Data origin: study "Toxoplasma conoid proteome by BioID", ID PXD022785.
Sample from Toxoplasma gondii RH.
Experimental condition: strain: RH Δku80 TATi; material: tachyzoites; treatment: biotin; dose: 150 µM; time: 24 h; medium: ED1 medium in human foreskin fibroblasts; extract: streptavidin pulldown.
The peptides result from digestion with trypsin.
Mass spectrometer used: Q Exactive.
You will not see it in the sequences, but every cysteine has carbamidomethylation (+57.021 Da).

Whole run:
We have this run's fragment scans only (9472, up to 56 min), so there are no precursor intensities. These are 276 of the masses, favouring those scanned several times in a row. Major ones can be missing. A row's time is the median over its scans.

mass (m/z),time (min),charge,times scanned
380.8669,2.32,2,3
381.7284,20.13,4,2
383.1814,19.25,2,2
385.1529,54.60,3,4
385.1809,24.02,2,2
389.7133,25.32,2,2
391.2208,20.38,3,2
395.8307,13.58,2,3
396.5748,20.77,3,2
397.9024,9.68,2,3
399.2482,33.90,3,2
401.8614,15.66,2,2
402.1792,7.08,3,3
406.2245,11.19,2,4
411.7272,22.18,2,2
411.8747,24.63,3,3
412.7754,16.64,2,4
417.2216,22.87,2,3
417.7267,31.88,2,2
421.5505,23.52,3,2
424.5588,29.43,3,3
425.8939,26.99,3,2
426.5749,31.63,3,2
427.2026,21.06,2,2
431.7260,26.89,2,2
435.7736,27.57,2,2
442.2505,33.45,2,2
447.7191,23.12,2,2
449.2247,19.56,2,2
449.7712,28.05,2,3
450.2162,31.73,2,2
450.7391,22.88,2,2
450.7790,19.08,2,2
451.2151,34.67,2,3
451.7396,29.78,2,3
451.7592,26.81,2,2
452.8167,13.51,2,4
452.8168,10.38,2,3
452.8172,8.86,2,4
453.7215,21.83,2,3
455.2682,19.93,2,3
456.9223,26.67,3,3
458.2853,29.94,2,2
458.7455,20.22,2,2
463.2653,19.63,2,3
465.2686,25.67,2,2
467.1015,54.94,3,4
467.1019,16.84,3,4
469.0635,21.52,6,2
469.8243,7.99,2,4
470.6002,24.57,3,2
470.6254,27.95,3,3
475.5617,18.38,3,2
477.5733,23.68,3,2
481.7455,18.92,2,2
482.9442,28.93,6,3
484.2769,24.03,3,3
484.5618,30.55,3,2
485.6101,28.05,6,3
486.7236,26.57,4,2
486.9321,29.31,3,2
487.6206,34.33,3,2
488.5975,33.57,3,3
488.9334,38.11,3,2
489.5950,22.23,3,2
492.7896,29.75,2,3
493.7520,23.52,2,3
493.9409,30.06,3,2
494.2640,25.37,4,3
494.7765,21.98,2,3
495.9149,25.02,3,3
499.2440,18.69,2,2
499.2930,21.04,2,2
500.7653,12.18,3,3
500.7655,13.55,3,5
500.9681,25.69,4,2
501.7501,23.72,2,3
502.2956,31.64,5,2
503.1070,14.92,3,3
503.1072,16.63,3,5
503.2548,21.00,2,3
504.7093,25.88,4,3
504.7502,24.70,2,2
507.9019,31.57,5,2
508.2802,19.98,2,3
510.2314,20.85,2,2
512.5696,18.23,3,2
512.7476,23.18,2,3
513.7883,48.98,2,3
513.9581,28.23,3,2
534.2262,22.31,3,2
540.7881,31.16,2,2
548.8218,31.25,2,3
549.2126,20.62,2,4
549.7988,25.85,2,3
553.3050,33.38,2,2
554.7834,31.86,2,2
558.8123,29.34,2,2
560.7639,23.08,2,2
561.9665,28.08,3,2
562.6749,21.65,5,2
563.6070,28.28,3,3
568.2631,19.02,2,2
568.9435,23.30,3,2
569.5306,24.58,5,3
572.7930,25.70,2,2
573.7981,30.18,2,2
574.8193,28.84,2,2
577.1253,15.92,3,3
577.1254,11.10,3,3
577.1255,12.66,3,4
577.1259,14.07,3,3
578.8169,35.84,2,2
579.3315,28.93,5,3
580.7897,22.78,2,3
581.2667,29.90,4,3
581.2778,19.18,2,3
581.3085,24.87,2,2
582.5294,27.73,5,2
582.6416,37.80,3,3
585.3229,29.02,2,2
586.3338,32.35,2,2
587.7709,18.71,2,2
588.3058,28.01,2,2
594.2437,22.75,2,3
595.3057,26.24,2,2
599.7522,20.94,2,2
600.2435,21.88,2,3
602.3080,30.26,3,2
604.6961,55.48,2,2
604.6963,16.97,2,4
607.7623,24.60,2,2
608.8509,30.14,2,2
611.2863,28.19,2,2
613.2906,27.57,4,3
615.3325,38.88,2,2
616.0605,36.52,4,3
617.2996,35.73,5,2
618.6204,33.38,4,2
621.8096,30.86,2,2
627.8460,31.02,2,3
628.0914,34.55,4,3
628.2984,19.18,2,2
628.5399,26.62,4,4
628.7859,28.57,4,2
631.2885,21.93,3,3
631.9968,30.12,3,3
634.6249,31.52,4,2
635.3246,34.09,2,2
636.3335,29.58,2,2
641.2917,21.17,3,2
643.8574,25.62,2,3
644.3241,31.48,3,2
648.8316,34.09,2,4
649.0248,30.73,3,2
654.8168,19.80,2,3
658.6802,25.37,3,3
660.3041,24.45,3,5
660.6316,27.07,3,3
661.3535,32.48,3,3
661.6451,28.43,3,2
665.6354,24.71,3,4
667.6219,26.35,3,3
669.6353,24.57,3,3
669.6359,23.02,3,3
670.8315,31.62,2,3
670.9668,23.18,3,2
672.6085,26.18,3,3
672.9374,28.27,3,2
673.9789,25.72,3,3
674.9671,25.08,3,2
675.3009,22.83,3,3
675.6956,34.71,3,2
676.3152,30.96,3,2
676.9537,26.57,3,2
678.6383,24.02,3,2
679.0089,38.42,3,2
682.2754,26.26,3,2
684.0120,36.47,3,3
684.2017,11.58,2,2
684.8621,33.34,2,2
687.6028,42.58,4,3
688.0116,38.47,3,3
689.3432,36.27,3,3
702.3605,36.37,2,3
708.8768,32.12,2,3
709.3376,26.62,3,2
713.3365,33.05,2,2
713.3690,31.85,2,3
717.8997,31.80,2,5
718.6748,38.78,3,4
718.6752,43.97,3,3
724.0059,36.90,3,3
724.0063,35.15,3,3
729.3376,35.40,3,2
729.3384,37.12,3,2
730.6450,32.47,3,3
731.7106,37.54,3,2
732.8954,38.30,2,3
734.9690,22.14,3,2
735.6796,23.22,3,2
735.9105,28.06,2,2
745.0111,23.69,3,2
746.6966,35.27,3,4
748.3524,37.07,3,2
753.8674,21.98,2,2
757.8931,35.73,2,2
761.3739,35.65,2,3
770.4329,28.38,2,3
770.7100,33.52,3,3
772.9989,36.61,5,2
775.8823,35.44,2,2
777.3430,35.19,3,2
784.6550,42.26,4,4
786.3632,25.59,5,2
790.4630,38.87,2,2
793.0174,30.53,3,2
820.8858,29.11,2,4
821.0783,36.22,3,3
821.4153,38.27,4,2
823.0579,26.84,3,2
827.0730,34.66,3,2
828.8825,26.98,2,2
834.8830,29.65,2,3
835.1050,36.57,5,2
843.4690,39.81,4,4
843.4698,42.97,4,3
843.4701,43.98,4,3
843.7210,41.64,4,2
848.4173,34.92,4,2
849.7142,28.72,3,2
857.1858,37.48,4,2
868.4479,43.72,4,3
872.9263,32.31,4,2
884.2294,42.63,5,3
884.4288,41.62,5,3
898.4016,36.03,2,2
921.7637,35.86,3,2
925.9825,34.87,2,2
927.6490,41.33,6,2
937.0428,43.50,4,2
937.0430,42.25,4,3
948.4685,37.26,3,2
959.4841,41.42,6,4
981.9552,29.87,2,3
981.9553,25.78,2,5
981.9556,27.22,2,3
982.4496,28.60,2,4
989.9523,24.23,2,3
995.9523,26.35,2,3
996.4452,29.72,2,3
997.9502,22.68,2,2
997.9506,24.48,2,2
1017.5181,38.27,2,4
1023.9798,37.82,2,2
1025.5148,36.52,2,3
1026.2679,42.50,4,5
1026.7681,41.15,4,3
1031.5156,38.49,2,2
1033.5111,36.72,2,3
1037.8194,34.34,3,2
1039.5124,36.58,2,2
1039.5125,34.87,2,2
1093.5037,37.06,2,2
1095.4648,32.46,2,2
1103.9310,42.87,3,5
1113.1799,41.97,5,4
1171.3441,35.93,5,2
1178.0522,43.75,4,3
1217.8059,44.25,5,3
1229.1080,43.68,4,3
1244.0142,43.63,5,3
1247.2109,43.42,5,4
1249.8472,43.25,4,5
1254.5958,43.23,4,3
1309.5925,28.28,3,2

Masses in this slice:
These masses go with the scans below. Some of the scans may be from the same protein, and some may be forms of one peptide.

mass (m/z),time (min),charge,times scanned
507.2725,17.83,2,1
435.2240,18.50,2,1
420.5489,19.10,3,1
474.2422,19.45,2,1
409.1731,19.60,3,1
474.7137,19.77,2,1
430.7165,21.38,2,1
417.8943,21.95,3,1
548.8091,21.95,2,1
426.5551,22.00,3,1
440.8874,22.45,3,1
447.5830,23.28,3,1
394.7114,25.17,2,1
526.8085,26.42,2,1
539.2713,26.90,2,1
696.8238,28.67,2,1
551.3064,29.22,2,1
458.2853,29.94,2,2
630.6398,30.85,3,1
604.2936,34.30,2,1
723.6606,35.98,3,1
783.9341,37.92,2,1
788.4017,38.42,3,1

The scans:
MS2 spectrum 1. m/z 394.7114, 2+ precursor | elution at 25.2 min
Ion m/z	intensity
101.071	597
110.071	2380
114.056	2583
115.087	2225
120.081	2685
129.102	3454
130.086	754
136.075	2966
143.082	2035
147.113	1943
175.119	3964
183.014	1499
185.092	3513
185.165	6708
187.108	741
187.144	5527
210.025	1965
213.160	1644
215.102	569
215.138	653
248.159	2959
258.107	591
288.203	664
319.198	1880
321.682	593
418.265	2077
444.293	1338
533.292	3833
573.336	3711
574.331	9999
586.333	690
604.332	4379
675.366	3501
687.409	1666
Explained peaks: y6+ (604.332), y5+ (533.292), b2+ (185.092), y7+ (675.366), y1-H2O+ (129.102), y2+ (248.159), b1+ (114.056), y4+ (418.265), y1+ (147.113), y3+ (319.198), y1-NH3+ (130.086), AAD internal (258.107)
Candidate peptides:
- [+42.0106]-AAADVATK [almost certain]

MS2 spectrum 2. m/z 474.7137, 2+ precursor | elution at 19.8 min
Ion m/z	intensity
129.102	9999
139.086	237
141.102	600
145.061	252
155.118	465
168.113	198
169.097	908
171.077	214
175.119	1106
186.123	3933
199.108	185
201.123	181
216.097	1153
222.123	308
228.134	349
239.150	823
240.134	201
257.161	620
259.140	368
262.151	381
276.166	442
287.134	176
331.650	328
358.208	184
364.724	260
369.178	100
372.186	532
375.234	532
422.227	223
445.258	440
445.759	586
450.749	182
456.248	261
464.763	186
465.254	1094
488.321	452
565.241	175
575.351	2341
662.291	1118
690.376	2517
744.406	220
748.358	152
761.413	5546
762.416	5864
Explained peaks: b3+ (216.097), y6+ (662.291), y1+ (175.119), y2+ (262.151), a4+ (259.140), y6++ (331.650), b2+ (145.061), b4+ (287.134), y5+ (565.241)
Candidate peptides:
- SGAAPMGDSR [more likely than not]
Looks chimeric with: GKADSLVTR (2+, m/z 473.77): b2+ (186.123), b3+ (257.161), y2+ (276.166), b4+ (372.186), y3+ (375.234), y4+ (488.321), y5+ (575.351), y6+ (690.376), y7+ (761.413)

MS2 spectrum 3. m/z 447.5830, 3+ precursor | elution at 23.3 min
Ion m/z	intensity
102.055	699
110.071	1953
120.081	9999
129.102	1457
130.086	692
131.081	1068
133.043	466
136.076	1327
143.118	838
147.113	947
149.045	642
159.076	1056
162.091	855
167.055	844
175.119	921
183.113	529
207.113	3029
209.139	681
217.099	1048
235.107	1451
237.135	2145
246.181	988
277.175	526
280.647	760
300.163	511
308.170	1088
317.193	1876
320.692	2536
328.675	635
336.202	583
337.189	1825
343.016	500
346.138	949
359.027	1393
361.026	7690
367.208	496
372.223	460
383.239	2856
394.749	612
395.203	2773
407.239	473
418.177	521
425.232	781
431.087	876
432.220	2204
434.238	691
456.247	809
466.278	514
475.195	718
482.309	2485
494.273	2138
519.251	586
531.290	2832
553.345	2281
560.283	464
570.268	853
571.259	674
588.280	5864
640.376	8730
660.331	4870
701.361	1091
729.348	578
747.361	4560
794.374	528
Explained peaks: y6+ (640.376), b5+ (588.280), y3+ (383.239), SAVH internal (395.203), y6++ (320.692), y4+ (482.309), y5+ (553.345), imm. H (110.071), y1-H2O+ (129.102), b6+ (701.361), AVH internal (308.170), y2+ (246.181), y1+ (147.113), b5-H2O+ (570.268), imm. E (102.055), y1-NH3+ (130.086), b5-NH3+ (571.259), VHV internal (336.202), y5++ (277.175), b3+ (418.177), AVHV internal (407.239), a1+ (133.043), a5+ (560.283)
Candidate peptides:
- CKELGISAVHVK [almost certain]

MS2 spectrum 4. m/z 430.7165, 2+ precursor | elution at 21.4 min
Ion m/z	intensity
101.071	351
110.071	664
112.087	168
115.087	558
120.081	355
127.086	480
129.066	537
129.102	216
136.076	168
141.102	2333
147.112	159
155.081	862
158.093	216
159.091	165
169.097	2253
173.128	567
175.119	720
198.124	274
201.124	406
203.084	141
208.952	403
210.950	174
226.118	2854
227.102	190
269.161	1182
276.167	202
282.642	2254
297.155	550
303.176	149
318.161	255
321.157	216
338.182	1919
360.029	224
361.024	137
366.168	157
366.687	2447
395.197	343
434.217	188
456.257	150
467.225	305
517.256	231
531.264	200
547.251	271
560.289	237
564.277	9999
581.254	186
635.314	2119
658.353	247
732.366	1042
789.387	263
Explained peaks: y4+ (564.277), b3+ (226.118), y6++ (366.687), PA-CO internal (141.102), y4++ (282.642), PA internal (169.097), y5+ (635.314), y2+ (338.182), a4+ (269.161), y6+ (732.366), GP internal (155.081), y1+ (175.119), b4+ (297.155), b2+ (129.066), GP-CO internal (127.086), a2+ (101.071), y7++ (395.197), y3+ (467.225), a3+ (198.124), y4-NH3+ (547.251), y7+ (789.387), y5++ (318.161), y1-NH3+ (158.093), y2-NH3+ (321.157), PE internal (227.102), imm. Y (136.076), imm. R-NH3 (112.087)
Candidate peptides:
- AGPAPEYR [almost certain]

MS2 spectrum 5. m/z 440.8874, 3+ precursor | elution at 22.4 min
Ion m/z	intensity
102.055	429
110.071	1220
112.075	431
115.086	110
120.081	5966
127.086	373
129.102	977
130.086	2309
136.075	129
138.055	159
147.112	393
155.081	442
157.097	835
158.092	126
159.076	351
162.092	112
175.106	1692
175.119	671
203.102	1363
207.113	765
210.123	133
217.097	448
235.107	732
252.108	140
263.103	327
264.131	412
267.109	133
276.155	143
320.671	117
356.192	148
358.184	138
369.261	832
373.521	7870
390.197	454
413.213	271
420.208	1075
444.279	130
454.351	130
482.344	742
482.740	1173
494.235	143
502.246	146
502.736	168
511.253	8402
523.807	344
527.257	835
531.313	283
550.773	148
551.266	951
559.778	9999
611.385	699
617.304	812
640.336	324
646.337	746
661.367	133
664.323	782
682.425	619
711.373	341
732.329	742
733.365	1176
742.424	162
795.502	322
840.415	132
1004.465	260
Explained peaks: y11++ (559.778), y10++ (511.253), y11+++ (373.521), imm. F (120.081), a2+ (175.106), b2+ (203.102), y9++ (482.740), y11-NH3++ (551.266), y6+ (664.323), y1+ (175.119), PG internal (155.081), PG-CO internal (127.086), y10-NH3+ (1004.465), y10-NH3++ (502.736), y11-H2O++ (550.773), y10-H2O++ (502.246), GGSR internal (358.184), y1-NH3+ (158.092)
Candidate peptides:
- TTPGGSRPMGGFR [highly likely]

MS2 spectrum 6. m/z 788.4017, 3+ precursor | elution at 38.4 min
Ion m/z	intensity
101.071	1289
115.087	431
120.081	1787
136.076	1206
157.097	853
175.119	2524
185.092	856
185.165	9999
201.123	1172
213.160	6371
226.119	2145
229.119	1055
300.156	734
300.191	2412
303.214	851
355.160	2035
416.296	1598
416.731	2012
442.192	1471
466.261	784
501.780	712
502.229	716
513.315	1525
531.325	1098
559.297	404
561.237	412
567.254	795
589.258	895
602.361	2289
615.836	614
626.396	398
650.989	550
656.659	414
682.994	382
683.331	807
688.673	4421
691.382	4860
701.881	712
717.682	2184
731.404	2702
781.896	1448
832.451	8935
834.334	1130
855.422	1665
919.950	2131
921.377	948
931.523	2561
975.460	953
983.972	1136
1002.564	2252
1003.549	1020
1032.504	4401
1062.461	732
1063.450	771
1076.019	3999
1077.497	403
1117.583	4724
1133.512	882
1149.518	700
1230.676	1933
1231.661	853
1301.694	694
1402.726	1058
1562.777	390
Explained peaks: a2+ (185.165), y7+ (832.451), b2+ (213.160), y10+ (1117.583), y18+++ (688.673), y18++ (1032.504), y19++ (1076.019), y6+ (731.404), y8+ (931.523), y1+ (175.119), b3+ (300.191), y5+ (602.361), y9+ (1002.564), y19+++ (717.682), PQ internal (226.119), y16++ (919.950), PQE internal (355.160), y7++ (416.731), y11+ (1230.676), imm. F (120.081), y15++ (855.422), y3+ (416.296), y4-H2O+ (513.315), SPQE internal (442.192), y14++ (781.896), imm. Q (101.071), IS internal (201.123), y17++ (983.972), y4+ (531.325), ID internal (229.119), y17-NH3++ (975.460), b10+ (1133.512), SP internal (185.092), SP-CO internal (157.097), y2+ (303.214), y8++ (466.261), AID internal (300.156), PQEF internal (502.229), y9++ (501.780), y13++ (701.881), y12+ (1301.694), y11++ (615.836), y10++ (559.297), y14+ (1562.777)
Candidate peptides:
- VISPQEFCTAIDAVTEADIKR [almost certain]

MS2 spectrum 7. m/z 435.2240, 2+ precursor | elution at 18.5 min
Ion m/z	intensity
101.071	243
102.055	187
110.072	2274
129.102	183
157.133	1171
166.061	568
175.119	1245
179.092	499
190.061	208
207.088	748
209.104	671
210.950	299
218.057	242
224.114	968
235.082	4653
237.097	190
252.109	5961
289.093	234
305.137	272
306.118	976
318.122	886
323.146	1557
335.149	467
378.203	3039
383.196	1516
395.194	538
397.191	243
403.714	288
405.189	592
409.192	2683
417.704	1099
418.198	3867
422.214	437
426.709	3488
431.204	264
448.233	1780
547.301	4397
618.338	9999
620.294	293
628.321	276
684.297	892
Explained peaks: y5+ (618.338), b2+ (252.109), b2-NH3+ (235.082), y4+ (547.301), parent-NH3++ (426.709), y6++ (378.203), imm. H (110.072), y3+ (448.233), b3+ (323.146), y1+ (175.119), b3-NH3+ (306.118), a2+ (224.114), y2-NH3+ (318.122), HA internal (209.104), b4-NH3+ (405.189), y2+ (335.149), b4+ (422.214), b3-H2O+ (305.137), y3-NH3+ (431.204)
Candidate peptides:
- NHAVLCR [almost certain]

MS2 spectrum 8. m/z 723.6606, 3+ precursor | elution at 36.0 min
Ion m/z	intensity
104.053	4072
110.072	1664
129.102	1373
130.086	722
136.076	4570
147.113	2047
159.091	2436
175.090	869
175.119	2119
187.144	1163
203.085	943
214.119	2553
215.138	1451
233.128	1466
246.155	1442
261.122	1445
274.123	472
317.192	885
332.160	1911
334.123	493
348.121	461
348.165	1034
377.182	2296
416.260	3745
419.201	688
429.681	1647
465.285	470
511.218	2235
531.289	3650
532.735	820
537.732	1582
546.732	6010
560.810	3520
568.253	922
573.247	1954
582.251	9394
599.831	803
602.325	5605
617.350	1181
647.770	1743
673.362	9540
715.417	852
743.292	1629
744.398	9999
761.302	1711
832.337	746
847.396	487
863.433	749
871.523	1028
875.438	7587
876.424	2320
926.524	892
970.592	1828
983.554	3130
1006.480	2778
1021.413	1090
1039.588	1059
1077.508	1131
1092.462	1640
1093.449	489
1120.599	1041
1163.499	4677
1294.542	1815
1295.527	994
Explained peaks: y8+ (744.398), y7+ (673.362), b11++ (582.251), y9+ (875.438), b10++ (546.732), y6+ (602.325), b11+ (1163.499), imm. Y (136.076), imm. M (104.053), y4+ (416.260), y5+ (531.289), y10+ (1006.480), AAA internal (214.119), b9++ (511.218), y1+ (175.119), b11-H2O++ (573.247), PYA internal (332.160), b12+ (1294.542), b12++ (647.770), b7+ (761.302), b8++ (429.681), b10+ (1092.462), b7-H2O+ (743.292), b10-H2O++ (537.732), PY-CO internal (233.128), PY internal (261.122), y2+ (246.155), y11+ (1077.508), b9+ (1021.413), AM internal (203.085), y3+ (317.192), AM-CO internal (175.090), AMM internal (334.123), AAM internal (274.123)
Candidate peptides:
- ADRDESSPYAAMMAAADVAAR [almost certain]

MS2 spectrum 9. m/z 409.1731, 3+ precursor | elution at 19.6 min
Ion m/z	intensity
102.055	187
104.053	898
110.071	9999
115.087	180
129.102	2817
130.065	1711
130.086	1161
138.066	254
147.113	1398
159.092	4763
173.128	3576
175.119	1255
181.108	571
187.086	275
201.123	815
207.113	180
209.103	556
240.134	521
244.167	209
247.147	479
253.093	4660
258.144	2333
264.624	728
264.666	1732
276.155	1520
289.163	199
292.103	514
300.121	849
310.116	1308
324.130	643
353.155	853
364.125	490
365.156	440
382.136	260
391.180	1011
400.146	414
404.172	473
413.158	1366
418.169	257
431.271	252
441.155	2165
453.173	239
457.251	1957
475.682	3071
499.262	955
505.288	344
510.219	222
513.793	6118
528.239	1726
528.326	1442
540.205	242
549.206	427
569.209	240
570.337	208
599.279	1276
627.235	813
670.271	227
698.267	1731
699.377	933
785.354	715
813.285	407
Explained peaks: imm. H (110.071), imm. W (159.092), b2+ (253.093), b8++ (475.682), y1-H2O+ (129.102), y2-H2O+ (258.144), b4+ (441.155), b6+ (698.267), y4+ (528.239), y2+ (276.155), y1+ (147.113), a4+ (413.158), b3+ (310.116), y5+ (599.279), y1-NH3+ (130.086), y3+ (391.180), imm. M (104.053), b5+ (627.235), y4++ (264.624), y6+ (785.354), AHD internal (324.130), AH-CO internal (181.108), AH internal (209.103), b3-H2O+ (292.103), HDE-H2O internal (364.125), y3-H2O++ (187.086), HDE internal (382.136), b7++ (418.169), b9++ (540.205), AHDE internal (453.173), a6+ (670.271), imm. E (102.055)
Candidate peptides:
- HDGMWAHDEK [almost certain]

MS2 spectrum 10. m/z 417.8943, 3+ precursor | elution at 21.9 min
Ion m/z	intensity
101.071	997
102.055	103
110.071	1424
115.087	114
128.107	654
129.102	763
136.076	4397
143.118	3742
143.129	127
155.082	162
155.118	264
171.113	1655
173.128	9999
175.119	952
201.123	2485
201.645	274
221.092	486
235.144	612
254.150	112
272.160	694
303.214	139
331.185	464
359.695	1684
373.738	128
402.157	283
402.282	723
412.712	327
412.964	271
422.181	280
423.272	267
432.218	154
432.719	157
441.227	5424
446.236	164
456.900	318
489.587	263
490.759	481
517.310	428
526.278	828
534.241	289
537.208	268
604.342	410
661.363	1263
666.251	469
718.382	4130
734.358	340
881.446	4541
Explained peaks: a2+ (173.128), y8++ (441.227), y8+ (881.446), imm. Y (136.076), y7+ (718.382), VA-CO internal (143.118), b2+ (201.123), y7++ (359.695), VA internal (171.113), y6+ (661.363), y1+ (175.119), y10++ (526.278), y3+ (402.282), b3+ (272.160), YG internal (221.092), y9++ (490.759), y6++ (331.185), y4+ (517.310), y5+ (604.342), y3++ (201.645), y8-NH3++ (432.719), y8-H2O++ (432.218), y2+ (303.214), b3-H2O+ (254.150)
Candidate peptides:
- TVAVYGGSDVKR [almost certain]

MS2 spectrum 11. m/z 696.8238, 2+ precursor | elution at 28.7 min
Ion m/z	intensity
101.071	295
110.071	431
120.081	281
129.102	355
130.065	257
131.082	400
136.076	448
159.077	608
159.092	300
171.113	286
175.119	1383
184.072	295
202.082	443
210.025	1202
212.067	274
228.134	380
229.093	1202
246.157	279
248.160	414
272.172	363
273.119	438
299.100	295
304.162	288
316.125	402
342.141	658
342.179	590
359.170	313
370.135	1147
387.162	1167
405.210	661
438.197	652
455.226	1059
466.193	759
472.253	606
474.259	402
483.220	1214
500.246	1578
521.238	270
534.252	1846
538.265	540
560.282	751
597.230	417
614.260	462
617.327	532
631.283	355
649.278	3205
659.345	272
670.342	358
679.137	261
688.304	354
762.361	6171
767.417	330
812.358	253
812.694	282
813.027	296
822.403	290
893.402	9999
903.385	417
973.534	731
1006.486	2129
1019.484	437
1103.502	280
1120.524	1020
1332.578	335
Explained peaks: y7+ (893.402), y6+ (762.361), y5+ (649.278), y8+ (1006.486), y4+ (534.252), b5+ (500.246), y1+ (175.119), b5-NH3+ (483.220), NN internal (229.093), b4+ (387.162), b4-NH3+ (370.135), y9+ (1120.524), y3+ (405.210), y7-H2O++ (438.197), b2+ (159.077), a5+ (472.253), NNL internal (342.179), b6-NH3+ (614.260), SN internal (202.082), b3+ (273.119), SNN internal (316.125), a2+ (131.082), NL internal (228.134), b6+ (631.283), parent-NH3++ (688.304), a4+ (359.170), SN-H2O internal (184.072), y2+ (304.162), y9-NH3+ (1103.502)
Candidate peptides:
- ASNNLMLDETER [almost certain]

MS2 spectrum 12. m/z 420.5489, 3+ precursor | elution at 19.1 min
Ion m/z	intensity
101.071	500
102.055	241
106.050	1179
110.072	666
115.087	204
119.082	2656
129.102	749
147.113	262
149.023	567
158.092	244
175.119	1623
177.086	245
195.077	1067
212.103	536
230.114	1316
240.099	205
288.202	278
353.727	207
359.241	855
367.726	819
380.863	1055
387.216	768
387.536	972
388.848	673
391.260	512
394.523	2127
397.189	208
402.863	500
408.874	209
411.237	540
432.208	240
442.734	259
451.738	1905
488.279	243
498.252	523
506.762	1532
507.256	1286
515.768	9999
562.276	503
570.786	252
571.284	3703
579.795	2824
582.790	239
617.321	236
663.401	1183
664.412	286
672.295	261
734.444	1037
Explained peaks: y8++ (515.768), y9-NH3++ (571.284), y9++ (579.795), y7++ (451.738), y1+ (175.119), y8-H2O++ (506.762), b2+ (230.114), y8-NH3++ (507.256), y3+ (359.241), y6++ (387.216), b2-H2O+ (212.103), imm. Q (101.071), y2+ (288.202), y7-H2O++ (442.734), y9-H2O++ (570.786), y1-NH3+ (158.092), y4+ (488.279), imm. E (102.055), y5+ (617.321)
Candidate peptides:
- TQQEREEALR [almost certain]

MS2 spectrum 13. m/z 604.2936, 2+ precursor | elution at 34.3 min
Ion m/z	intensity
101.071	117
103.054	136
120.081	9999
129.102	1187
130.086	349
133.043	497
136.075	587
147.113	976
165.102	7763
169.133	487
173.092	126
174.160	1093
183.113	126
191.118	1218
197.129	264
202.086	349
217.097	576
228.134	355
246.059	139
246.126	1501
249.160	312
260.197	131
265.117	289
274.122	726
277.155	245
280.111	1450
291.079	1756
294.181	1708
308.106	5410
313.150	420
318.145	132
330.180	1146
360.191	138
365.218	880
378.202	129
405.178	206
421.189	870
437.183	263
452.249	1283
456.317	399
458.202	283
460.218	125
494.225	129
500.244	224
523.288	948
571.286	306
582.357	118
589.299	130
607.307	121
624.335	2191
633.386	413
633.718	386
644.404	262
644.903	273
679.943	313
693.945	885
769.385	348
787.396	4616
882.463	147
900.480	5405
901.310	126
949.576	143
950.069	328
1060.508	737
Explained peaks: imm. F (120.081), b2+ (308.106), y8+ (900.480), y7+ (787.396), y6+ (624.335), y2+ (294.181), CL-CO internal (246.126), a2+ (280.111), y4+ (452.249), y1-H2O+ (129.102), y1+ (147.113), y5+ (523.288), y3+ (365.218), b3+ (421.189), y9+ (1060.508), CL internal (274.122), imm. Y (136.075), imm. C(cam) (133.043), y1-NH3+ (130.086), y7-H2O+ (769.385), YT internal (265.117), CLY internal (437.183), y2-NH3+ (277.155), y8-H2O+ (882.463), LYT-H2O internal (360.191), LYT internal (378.202), TA internal (173.092), y6-NH3+ (607.307)
Candidate peptides:
- FCLYTASAFK [almost certain]

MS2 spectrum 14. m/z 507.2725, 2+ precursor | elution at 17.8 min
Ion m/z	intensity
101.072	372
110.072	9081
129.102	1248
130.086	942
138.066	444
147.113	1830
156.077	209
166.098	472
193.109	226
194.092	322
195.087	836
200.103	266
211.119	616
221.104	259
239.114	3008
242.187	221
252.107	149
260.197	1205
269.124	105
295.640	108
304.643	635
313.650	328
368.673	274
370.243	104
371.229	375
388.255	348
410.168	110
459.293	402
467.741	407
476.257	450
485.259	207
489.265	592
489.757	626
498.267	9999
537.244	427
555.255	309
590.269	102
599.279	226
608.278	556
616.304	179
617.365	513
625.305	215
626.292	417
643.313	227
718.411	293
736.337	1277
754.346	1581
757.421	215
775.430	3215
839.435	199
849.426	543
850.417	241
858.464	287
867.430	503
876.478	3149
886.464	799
Explained peaks: parent-H2O++ (498.267), imm. H (110.072), y8+ (775.430), y9+ (876.478), b2+ (239.114), y1+ (147.113), b8+ (754.346), b8-H2O+ (736.337), y1-H2O+ (129.102), y2+ (260.197), y1-NH3+ (130.086), b7-H2O++ (304.643), a2+ (211.119), b7-H2O+ (608.278), b9-H2O+ (849.426), y6+ (617.365), b9+ (867.430), b6-H2O+ (537.244), b7+ (626.292), y4+ (459.293), y3-NH3+ (371.229), imm. Q (101.072), y3+ (388.255), b7++ (313.650), b6+ (555.255), y7+ (718.411), y9-H2O+ (858.464), b8-H2O++ (368.673), AQ internal (200.103), b2-H2O+ (221.104), y2-H2O+ (242.187), y8-H2O+ (757.421), a9+ (839.435), b6-H2O++ (269.124), y3-H2O+ (370.243)
Candidate peptides:
- HTGTGTAQLK [almost certain]

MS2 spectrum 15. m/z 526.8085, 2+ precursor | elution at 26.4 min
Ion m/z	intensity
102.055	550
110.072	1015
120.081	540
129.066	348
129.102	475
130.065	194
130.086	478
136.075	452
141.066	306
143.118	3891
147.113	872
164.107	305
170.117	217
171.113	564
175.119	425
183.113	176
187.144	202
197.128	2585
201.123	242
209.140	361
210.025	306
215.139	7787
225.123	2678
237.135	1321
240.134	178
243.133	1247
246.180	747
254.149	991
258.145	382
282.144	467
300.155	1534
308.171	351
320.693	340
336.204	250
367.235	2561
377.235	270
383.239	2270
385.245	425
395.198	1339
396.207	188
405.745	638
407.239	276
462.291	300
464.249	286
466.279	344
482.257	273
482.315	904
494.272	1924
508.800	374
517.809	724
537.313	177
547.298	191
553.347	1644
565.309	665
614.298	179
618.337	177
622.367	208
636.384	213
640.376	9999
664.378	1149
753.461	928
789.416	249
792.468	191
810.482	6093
Against scan 3, the neutral mass is about 288.12 Da lighter. Shared peaks include that scan's y1+, y2+, y3+, y5+, y6+ and y6++. Shifted by that mass: that scan's b5+ to 300.155 (b3+ here).
Explained peaks: y6+ (640.376), a2+ (215.139), y8+ (810.482), LG-CO internal (143.118), b2-H2O+ (225.123), y3+ (383.239), y5+ (553.347), b3+ (300.155), VH internal (237.135), b2+ (243.133), imm. H (110.072), y7+ (753.461), y1+ (147.113), y2+ (246.180), y8++ (405.745), LG internal (171.113), a1+ (102.055), y1-NH3+ (130.086), y1-H2O+ (129.102), b3-H2O+ (282.144), GIS internal (258.145), VH-CO internal (209.140), AVH internal (308.171), y6++ (320.693), y9++ (462.291), AVHV internal (407.239), b5-H2O+ (482.257), y7++ (377.235), VHV internal (336.204), IS internal (201.123), y6-H2O+ (622.367), y8-H2O+ (792.468), GIS-H2O internal (240.134), IS-H2O internal (183.113)
Candidate peptides:
- ELGISAVHVK [almost certain]

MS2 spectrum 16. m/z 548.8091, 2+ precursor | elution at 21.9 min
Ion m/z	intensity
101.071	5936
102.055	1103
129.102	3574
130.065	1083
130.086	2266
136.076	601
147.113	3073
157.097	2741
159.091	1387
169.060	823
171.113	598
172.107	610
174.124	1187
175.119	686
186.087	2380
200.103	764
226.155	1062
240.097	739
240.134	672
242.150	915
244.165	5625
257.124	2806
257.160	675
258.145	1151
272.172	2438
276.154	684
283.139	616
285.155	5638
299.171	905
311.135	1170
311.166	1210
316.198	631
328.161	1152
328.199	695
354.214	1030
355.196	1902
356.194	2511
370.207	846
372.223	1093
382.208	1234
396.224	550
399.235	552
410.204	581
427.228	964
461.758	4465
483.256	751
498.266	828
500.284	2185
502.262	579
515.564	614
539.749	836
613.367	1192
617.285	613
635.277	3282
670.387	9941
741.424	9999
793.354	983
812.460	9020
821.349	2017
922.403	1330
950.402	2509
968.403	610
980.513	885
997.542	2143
Explained peaks: y7+ (741.424), y6+ (670.387), y8+ (812.460), imm. Q (101.071), b3+ (285.155), y2+ (244.165), a2+ (129.102), y1+ (147.113), QQ internal (257.124), b2+ (157.097), b4+ (356.194), GQ internal (186.087), y1-NH3+ (130.086), y4+ (500.284), y10+ (997.542), y3-NH3+ (355.196), y5+ (613.367), GQAA internal (328.161), y3+ (372.223), y2-H2O+ (226.155), y3-H2O+ (354.214), b5+ (427.228), LQ internal (242.150), GLQ internal (299.171), y10-NH3+ (980.513), LQQ internal (370.207), QA internal (200.103), y4-NH3+ (483.256), a4+ (328.199), a3+ (257.160), QA-CO internal (172.107), GL internal (171.113), b5-NH3+ (410.204), a5+ (399.235)
Candidate peptides:
- VGQAAGLQQPK [almost certain]

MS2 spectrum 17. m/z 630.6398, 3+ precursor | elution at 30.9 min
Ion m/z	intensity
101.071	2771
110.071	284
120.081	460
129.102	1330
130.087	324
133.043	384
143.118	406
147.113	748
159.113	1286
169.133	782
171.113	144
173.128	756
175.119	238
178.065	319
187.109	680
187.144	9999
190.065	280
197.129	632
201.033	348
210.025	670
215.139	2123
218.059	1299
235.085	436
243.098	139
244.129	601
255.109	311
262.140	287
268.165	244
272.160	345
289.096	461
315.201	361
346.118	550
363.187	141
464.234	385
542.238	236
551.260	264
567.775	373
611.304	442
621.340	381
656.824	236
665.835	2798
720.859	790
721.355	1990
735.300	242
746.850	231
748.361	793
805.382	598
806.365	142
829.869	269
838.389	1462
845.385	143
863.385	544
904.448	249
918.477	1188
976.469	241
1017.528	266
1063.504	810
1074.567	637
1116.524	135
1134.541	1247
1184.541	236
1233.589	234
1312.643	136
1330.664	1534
Explained peaks: a2+ (187.144), y12++ (665.835), imm. Q (101.071), b2+ (215.139), y13-NH3++ (721.355), y12+ (1330.664), y15++ (838.389), y1-H2O+ (129.102), GC internal (218.059), y10+ (1134.541), y9+ (1063.504), y6+ (748.361), y13-H2O++ (720.859), y1+ (147.113), b2-H2O+ (197.129), y2-H2O+ (244.129), GCQ internal (346.118), y7+ (863.385), CQ internal (289.096), imm. F (120.081), y5+ (611.304), LG-CO internal (143.118), y4+ (464.234), imm. C(cam) (133.043), y10++ (567.775), b3+ (272.160), y1-NH3+ (130.087), y2+ (262.140), imm. H (110.071), GC-CO internal (190.065), y15-NH3++ (829.869), PVA internal (268.165), y8+ (976.469), y12-H2O++ (656.824), b5-H2O+ (542.238), LG internal (171.113), y7-H2O+ (845.385), y3+ (363.187), y12-H2O+ (1312.643), y10-H2O+ (1116.524)
Candidate peptides:
- TLGCQPVASLDHFTTDK [almost certain]

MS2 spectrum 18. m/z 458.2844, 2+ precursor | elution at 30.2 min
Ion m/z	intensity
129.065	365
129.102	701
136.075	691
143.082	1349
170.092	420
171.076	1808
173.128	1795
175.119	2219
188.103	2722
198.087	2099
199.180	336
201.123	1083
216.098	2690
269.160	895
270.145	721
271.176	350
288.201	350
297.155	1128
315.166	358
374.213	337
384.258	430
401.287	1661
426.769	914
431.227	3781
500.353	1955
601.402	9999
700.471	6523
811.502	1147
Explained peaks: y5+ (601.402), y6+ (700.471), a2+ (188.103), b2+ (216.098), y1+ (175.119), b2-H2O+ (198.087), y4+ (500.353), TV-CO internal (173.128), y3+ (401.287), b3-H2O+ (297.155), TV internal (201.123), y3-NH3+ (384.258), b3+ (315.166), y2-NH3+ (271.176), y2+ (288.201)
Candidate peptides:
- NTVTVLLR [almost certain]

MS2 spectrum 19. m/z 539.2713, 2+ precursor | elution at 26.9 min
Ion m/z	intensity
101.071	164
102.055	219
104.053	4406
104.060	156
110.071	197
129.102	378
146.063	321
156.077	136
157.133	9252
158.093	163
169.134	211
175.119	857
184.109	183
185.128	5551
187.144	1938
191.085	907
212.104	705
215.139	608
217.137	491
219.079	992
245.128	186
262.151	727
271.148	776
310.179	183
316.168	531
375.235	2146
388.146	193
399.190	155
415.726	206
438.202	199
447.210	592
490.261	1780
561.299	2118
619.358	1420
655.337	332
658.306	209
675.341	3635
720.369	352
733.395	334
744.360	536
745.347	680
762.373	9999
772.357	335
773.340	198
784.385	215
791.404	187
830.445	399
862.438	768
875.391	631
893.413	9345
Explained peaks: y7+ (762.373), y8+ (893.413), a2+ (157.133), b2+ (185.128), imm. M (104.053), y6+ (675.341), y3+ (375.235), y5+ (561.299), y4+ (490.261), MS internal (219.079), MS-CO internal (191.085), y1+ (175.119), y2+ (262.151), y7-NH3+ (745.347), y8++ (447.210), y7-H2O+ (744.360), b3+ (316.168), y8-H2O++ (438.202), SNAD internal (388.146), y1-NH3+ (158.093)
Candidate peptides:
- ALMSNADLSR [almost certain]
Looks chimeric with: KQPTEAEPNPSLFR (3+, m/z 538.61): y5+ (619.358), b6+ (655.337), y6+ (733.395), b7+ (784.385)

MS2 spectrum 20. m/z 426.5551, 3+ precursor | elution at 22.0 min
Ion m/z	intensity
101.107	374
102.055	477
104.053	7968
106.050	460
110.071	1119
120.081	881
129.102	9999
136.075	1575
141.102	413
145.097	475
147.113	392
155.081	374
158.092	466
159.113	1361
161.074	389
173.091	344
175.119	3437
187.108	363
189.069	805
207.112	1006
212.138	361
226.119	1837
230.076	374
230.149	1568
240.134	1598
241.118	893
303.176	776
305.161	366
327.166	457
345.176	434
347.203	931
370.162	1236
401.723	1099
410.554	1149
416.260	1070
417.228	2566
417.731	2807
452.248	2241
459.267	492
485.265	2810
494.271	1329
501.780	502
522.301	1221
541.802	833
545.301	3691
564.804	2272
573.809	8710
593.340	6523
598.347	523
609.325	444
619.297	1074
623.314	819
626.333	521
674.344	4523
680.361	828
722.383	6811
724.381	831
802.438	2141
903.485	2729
Explained peaks: y10++ (573.809), imm. M (104.053), y5+ (674.344), y4+ (545.301), y1+ (175.119), y7+ (903.485), y10-H2O++ (564.804), y7++ (452.248), y6+ (802.438), TK internal (230.149), SV-CO internal (159.113), y6++ (401.723), y3+ (416.260), b2+ (189.069), y2+ (303.176), y8++ (501.780), imm. E (102.055), y1-NH3+ (158.092), GSVT internal (345.176), a2+ (161.074), imm. K (101.107), SV internal (187.108), TK-H2O internal (212.138)
Candidate peptides:
- MGSVTKEELQR [almost certain]

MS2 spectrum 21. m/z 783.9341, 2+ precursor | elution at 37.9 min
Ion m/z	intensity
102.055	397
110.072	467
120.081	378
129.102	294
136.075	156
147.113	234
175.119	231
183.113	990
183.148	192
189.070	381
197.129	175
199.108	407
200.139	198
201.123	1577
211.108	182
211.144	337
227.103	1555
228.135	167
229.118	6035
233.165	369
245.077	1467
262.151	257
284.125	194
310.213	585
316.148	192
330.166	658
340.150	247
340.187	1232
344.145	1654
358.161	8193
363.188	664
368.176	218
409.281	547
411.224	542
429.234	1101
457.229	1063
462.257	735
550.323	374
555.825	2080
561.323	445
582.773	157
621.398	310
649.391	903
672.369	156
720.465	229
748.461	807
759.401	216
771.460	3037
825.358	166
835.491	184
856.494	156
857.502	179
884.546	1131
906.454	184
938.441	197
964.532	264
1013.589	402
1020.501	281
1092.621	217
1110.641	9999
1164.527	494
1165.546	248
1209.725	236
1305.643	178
Explained peaks: y10+ (1110.641), b3+ (358.161), b2+ (229.118), y7+ (771.460), y10++ (555.825), DEV internal (344.145), a2+ (201.123), PE internal (227.103), DE internal (245.077), PEL internal (340.187), y8+ (884.546), a4+ (429.234), b4+ (457.229), PELPLV internal (649.391), y4+ (462.257), y3+ (363.188), a3+ (330.166), PLV internal (310.213), PLVV internal (409.281), y5+ (561.323), PE-CO internal (199.108), y9+ (1013.589), imm. E (102.055), PELPL internal (550.323), LP internal (211.144), y1-H2O+ (129.102), b3-H2O+ (340.150), y1+ (147.113), VSE internal (316.148), LP-CO internal (183.148), b2-H2O+ (211.108), VP internal (197.129)
Candidate peptides:
- IDEVPELPLVVSEK [almost certain]

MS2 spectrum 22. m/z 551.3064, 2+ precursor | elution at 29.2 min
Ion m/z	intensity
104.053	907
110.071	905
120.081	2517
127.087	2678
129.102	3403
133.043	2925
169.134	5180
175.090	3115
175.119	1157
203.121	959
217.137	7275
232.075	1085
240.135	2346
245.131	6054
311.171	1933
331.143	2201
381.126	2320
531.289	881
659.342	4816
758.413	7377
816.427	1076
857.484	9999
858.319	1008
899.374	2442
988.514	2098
Explained peaks: y7+ (857.484), y6+ (758.413), a2+ (217.137), b2+ (245.131), y5+ (659.342), y8+ (988.514), y1+ (175.119), imm. M (104.053), y4+ (531.289)
Candidate peptides:
- IMVVQNIER [almost certain]

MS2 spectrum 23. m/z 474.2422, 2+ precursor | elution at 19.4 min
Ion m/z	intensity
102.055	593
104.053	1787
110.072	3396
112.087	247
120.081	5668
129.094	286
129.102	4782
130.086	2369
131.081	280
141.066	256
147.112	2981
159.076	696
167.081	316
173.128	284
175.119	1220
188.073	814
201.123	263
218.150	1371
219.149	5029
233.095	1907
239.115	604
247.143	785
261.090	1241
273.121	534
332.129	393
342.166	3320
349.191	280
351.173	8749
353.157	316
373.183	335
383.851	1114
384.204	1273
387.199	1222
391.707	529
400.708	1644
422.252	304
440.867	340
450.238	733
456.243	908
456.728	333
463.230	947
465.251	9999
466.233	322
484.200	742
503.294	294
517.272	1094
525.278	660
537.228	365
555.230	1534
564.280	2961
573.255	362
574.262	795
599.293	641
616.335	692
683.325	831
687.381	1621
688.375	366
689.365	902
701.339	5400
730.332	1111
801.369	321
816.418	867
Explained peaks: y6++ (351.173), imm. F (120.081), y6+ (701.339), a2+ (219.149), y1-H2O+ (129.102), imm. H (110.072), y6-H2O++ (342.166), y1+ (147.112), y5+ (564.280), y1-NH3+ (130.086), imm. M (104.053), y7++ (400.708), y2+ (218.150), b3+ (384.204), b6+ (730.332), y4+ (463.230), y6-H2O+ (683.325), b2+ (247.143), HTNM internal (484.200), b5+ (599.293), HT internal (239.115), b7+ (801.369), HTN internal (353.157), y3+ (349.191), y2-NH3+ (201.123)
Candidate peptides:
- FVHTNMAK [almost certain]

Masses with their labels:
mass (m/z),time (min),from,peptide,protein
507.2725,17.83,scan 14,HTGTGTAQLK,Ribosomal protein RPL4 (A0A125YJY9)
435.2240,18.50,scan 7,NHAVLCR,Ribosomal protein RPL4 (A0A125YJY9)
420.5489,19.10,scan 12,TQQEREEALR,RNA helicase (A0A7J6K0M8)
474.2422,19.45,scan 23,FVHTNMAK,Ribosomal protein RPL4 (A0A125YJY9)
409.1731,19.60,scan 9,HDGMWAHDEK,T-complex protein 1 subunit delta (A0A7J6K5G8)
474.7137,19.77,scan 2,SGAAPMGDSR (uncertain),"RNA helicase (A0A7J6K0M8), if the peptide is right"
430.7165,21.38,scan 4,AGPAPEYR,"Mitochondrial-processing peptidase alpha subunit, putative (B9PUJ6)"
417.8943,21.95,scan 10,TVAVYGGSDVKR,RNA helicase (A0A7J6K0M8)
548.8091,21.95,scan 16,VGQAAGLQQPK,RNA helicase (A0A7J6K0M8)
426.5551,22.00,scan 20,MGSVTKEELQR,"Mitochondrial-processing peptidase alpha subunit, putative (B9PUJ6)"
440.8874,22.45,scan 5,TTPGGSRPMGGFR,RNA helicase (A0A7J6K0M8)
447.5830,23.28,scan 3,CKELGISAVHVK,"40s ribosomal protein S14, putative (A0A125YXW4)"
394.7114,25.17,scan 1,[+42.0106]-AAADVATK,T-complex protein 1 subunit delta (A0A7J6K5G8)
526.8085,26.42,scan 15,ELGISAVHVK,"40s ribosomal protein S14, putative (A0A125YXW4)"
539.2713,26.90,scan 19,ALMSNADLSR,Ribosomal protein RPL4 (A0A125YJY9)
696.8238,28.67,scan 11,ASNNLMLDETER,T-complex protein 1 subunit delta (A0A7J6K5G8)
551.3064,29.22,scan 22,IMVVQNIER,T-complex protein 1 subunit delta (A0A7J6K5G8)
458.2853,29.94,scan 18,NTVTVLLR,T-complex protein 1 subunit delta (A0A7J6K5G8)
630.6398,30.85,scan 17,TLGCQPVASLDHFTTDK,T-complex protein 1 subunit delta (A0A7J6K5G8)
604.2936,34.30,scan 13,FCLYTASAFK,Ribosomal protein RPL4 (A0A125YJY9)
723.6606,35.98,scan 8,ADRDESSPYAAMMAAADVAAR,"40s ribosomal protein S14, putative (A0A125YXW4)"
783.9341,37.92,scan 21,IDEVPELPLVVSEK,Ribosomal protein RPL4 (A0A125YJY9)
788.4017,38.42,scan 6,VISPQEFCTAIDAVTEADIKR,"Mitochondrial-processing peptidase alpha subunit, putative (B9PUJ6)"

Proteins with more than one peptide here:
- Scans 1, 9, 11, 17, 18 and 22: 6 peptides of T-complex protein 1 subunit delta (TGRH88_078930, A0A7J6K5G8). These scans cover residues 2-9, 20-29, 326-334, 343-359 and 387-406 of its 542 residues.
- Scans 3, 8 and 15: 3 peptides of 40s ribosomal protein S14, putative (BN1205_049265, A0A125YXW4). These scans cover residues 69-101 of its 156 residues.
- Scans 4, 6 and 20: 3 peptides of Mitochondrial-processing peptidase alpha subunit, putative (BN1205_046660, B9PUJ6). These scans cover residues 65-72, 462-472 and 505-525 of its 563 residues.
- Scans 5, 10, 12 and 16: 4 peptides of RNA helicase (TGRH88_045830, A0A7J6K0M8). These scans cover residues 19-29, 348-359, 546-555 and 707-719 of its 734 residues. Scan 2 may belong here too.
- Scans 7, 13, 14, 19, 21 and 23: 6 peptides of Ribosomal protein RPL4 (TGVEG_309120, A0A125YJY9). These scans cover residues 71-78, 176-189, 282-291, 300-309, 317-326 and 357-363 of its 448 residues.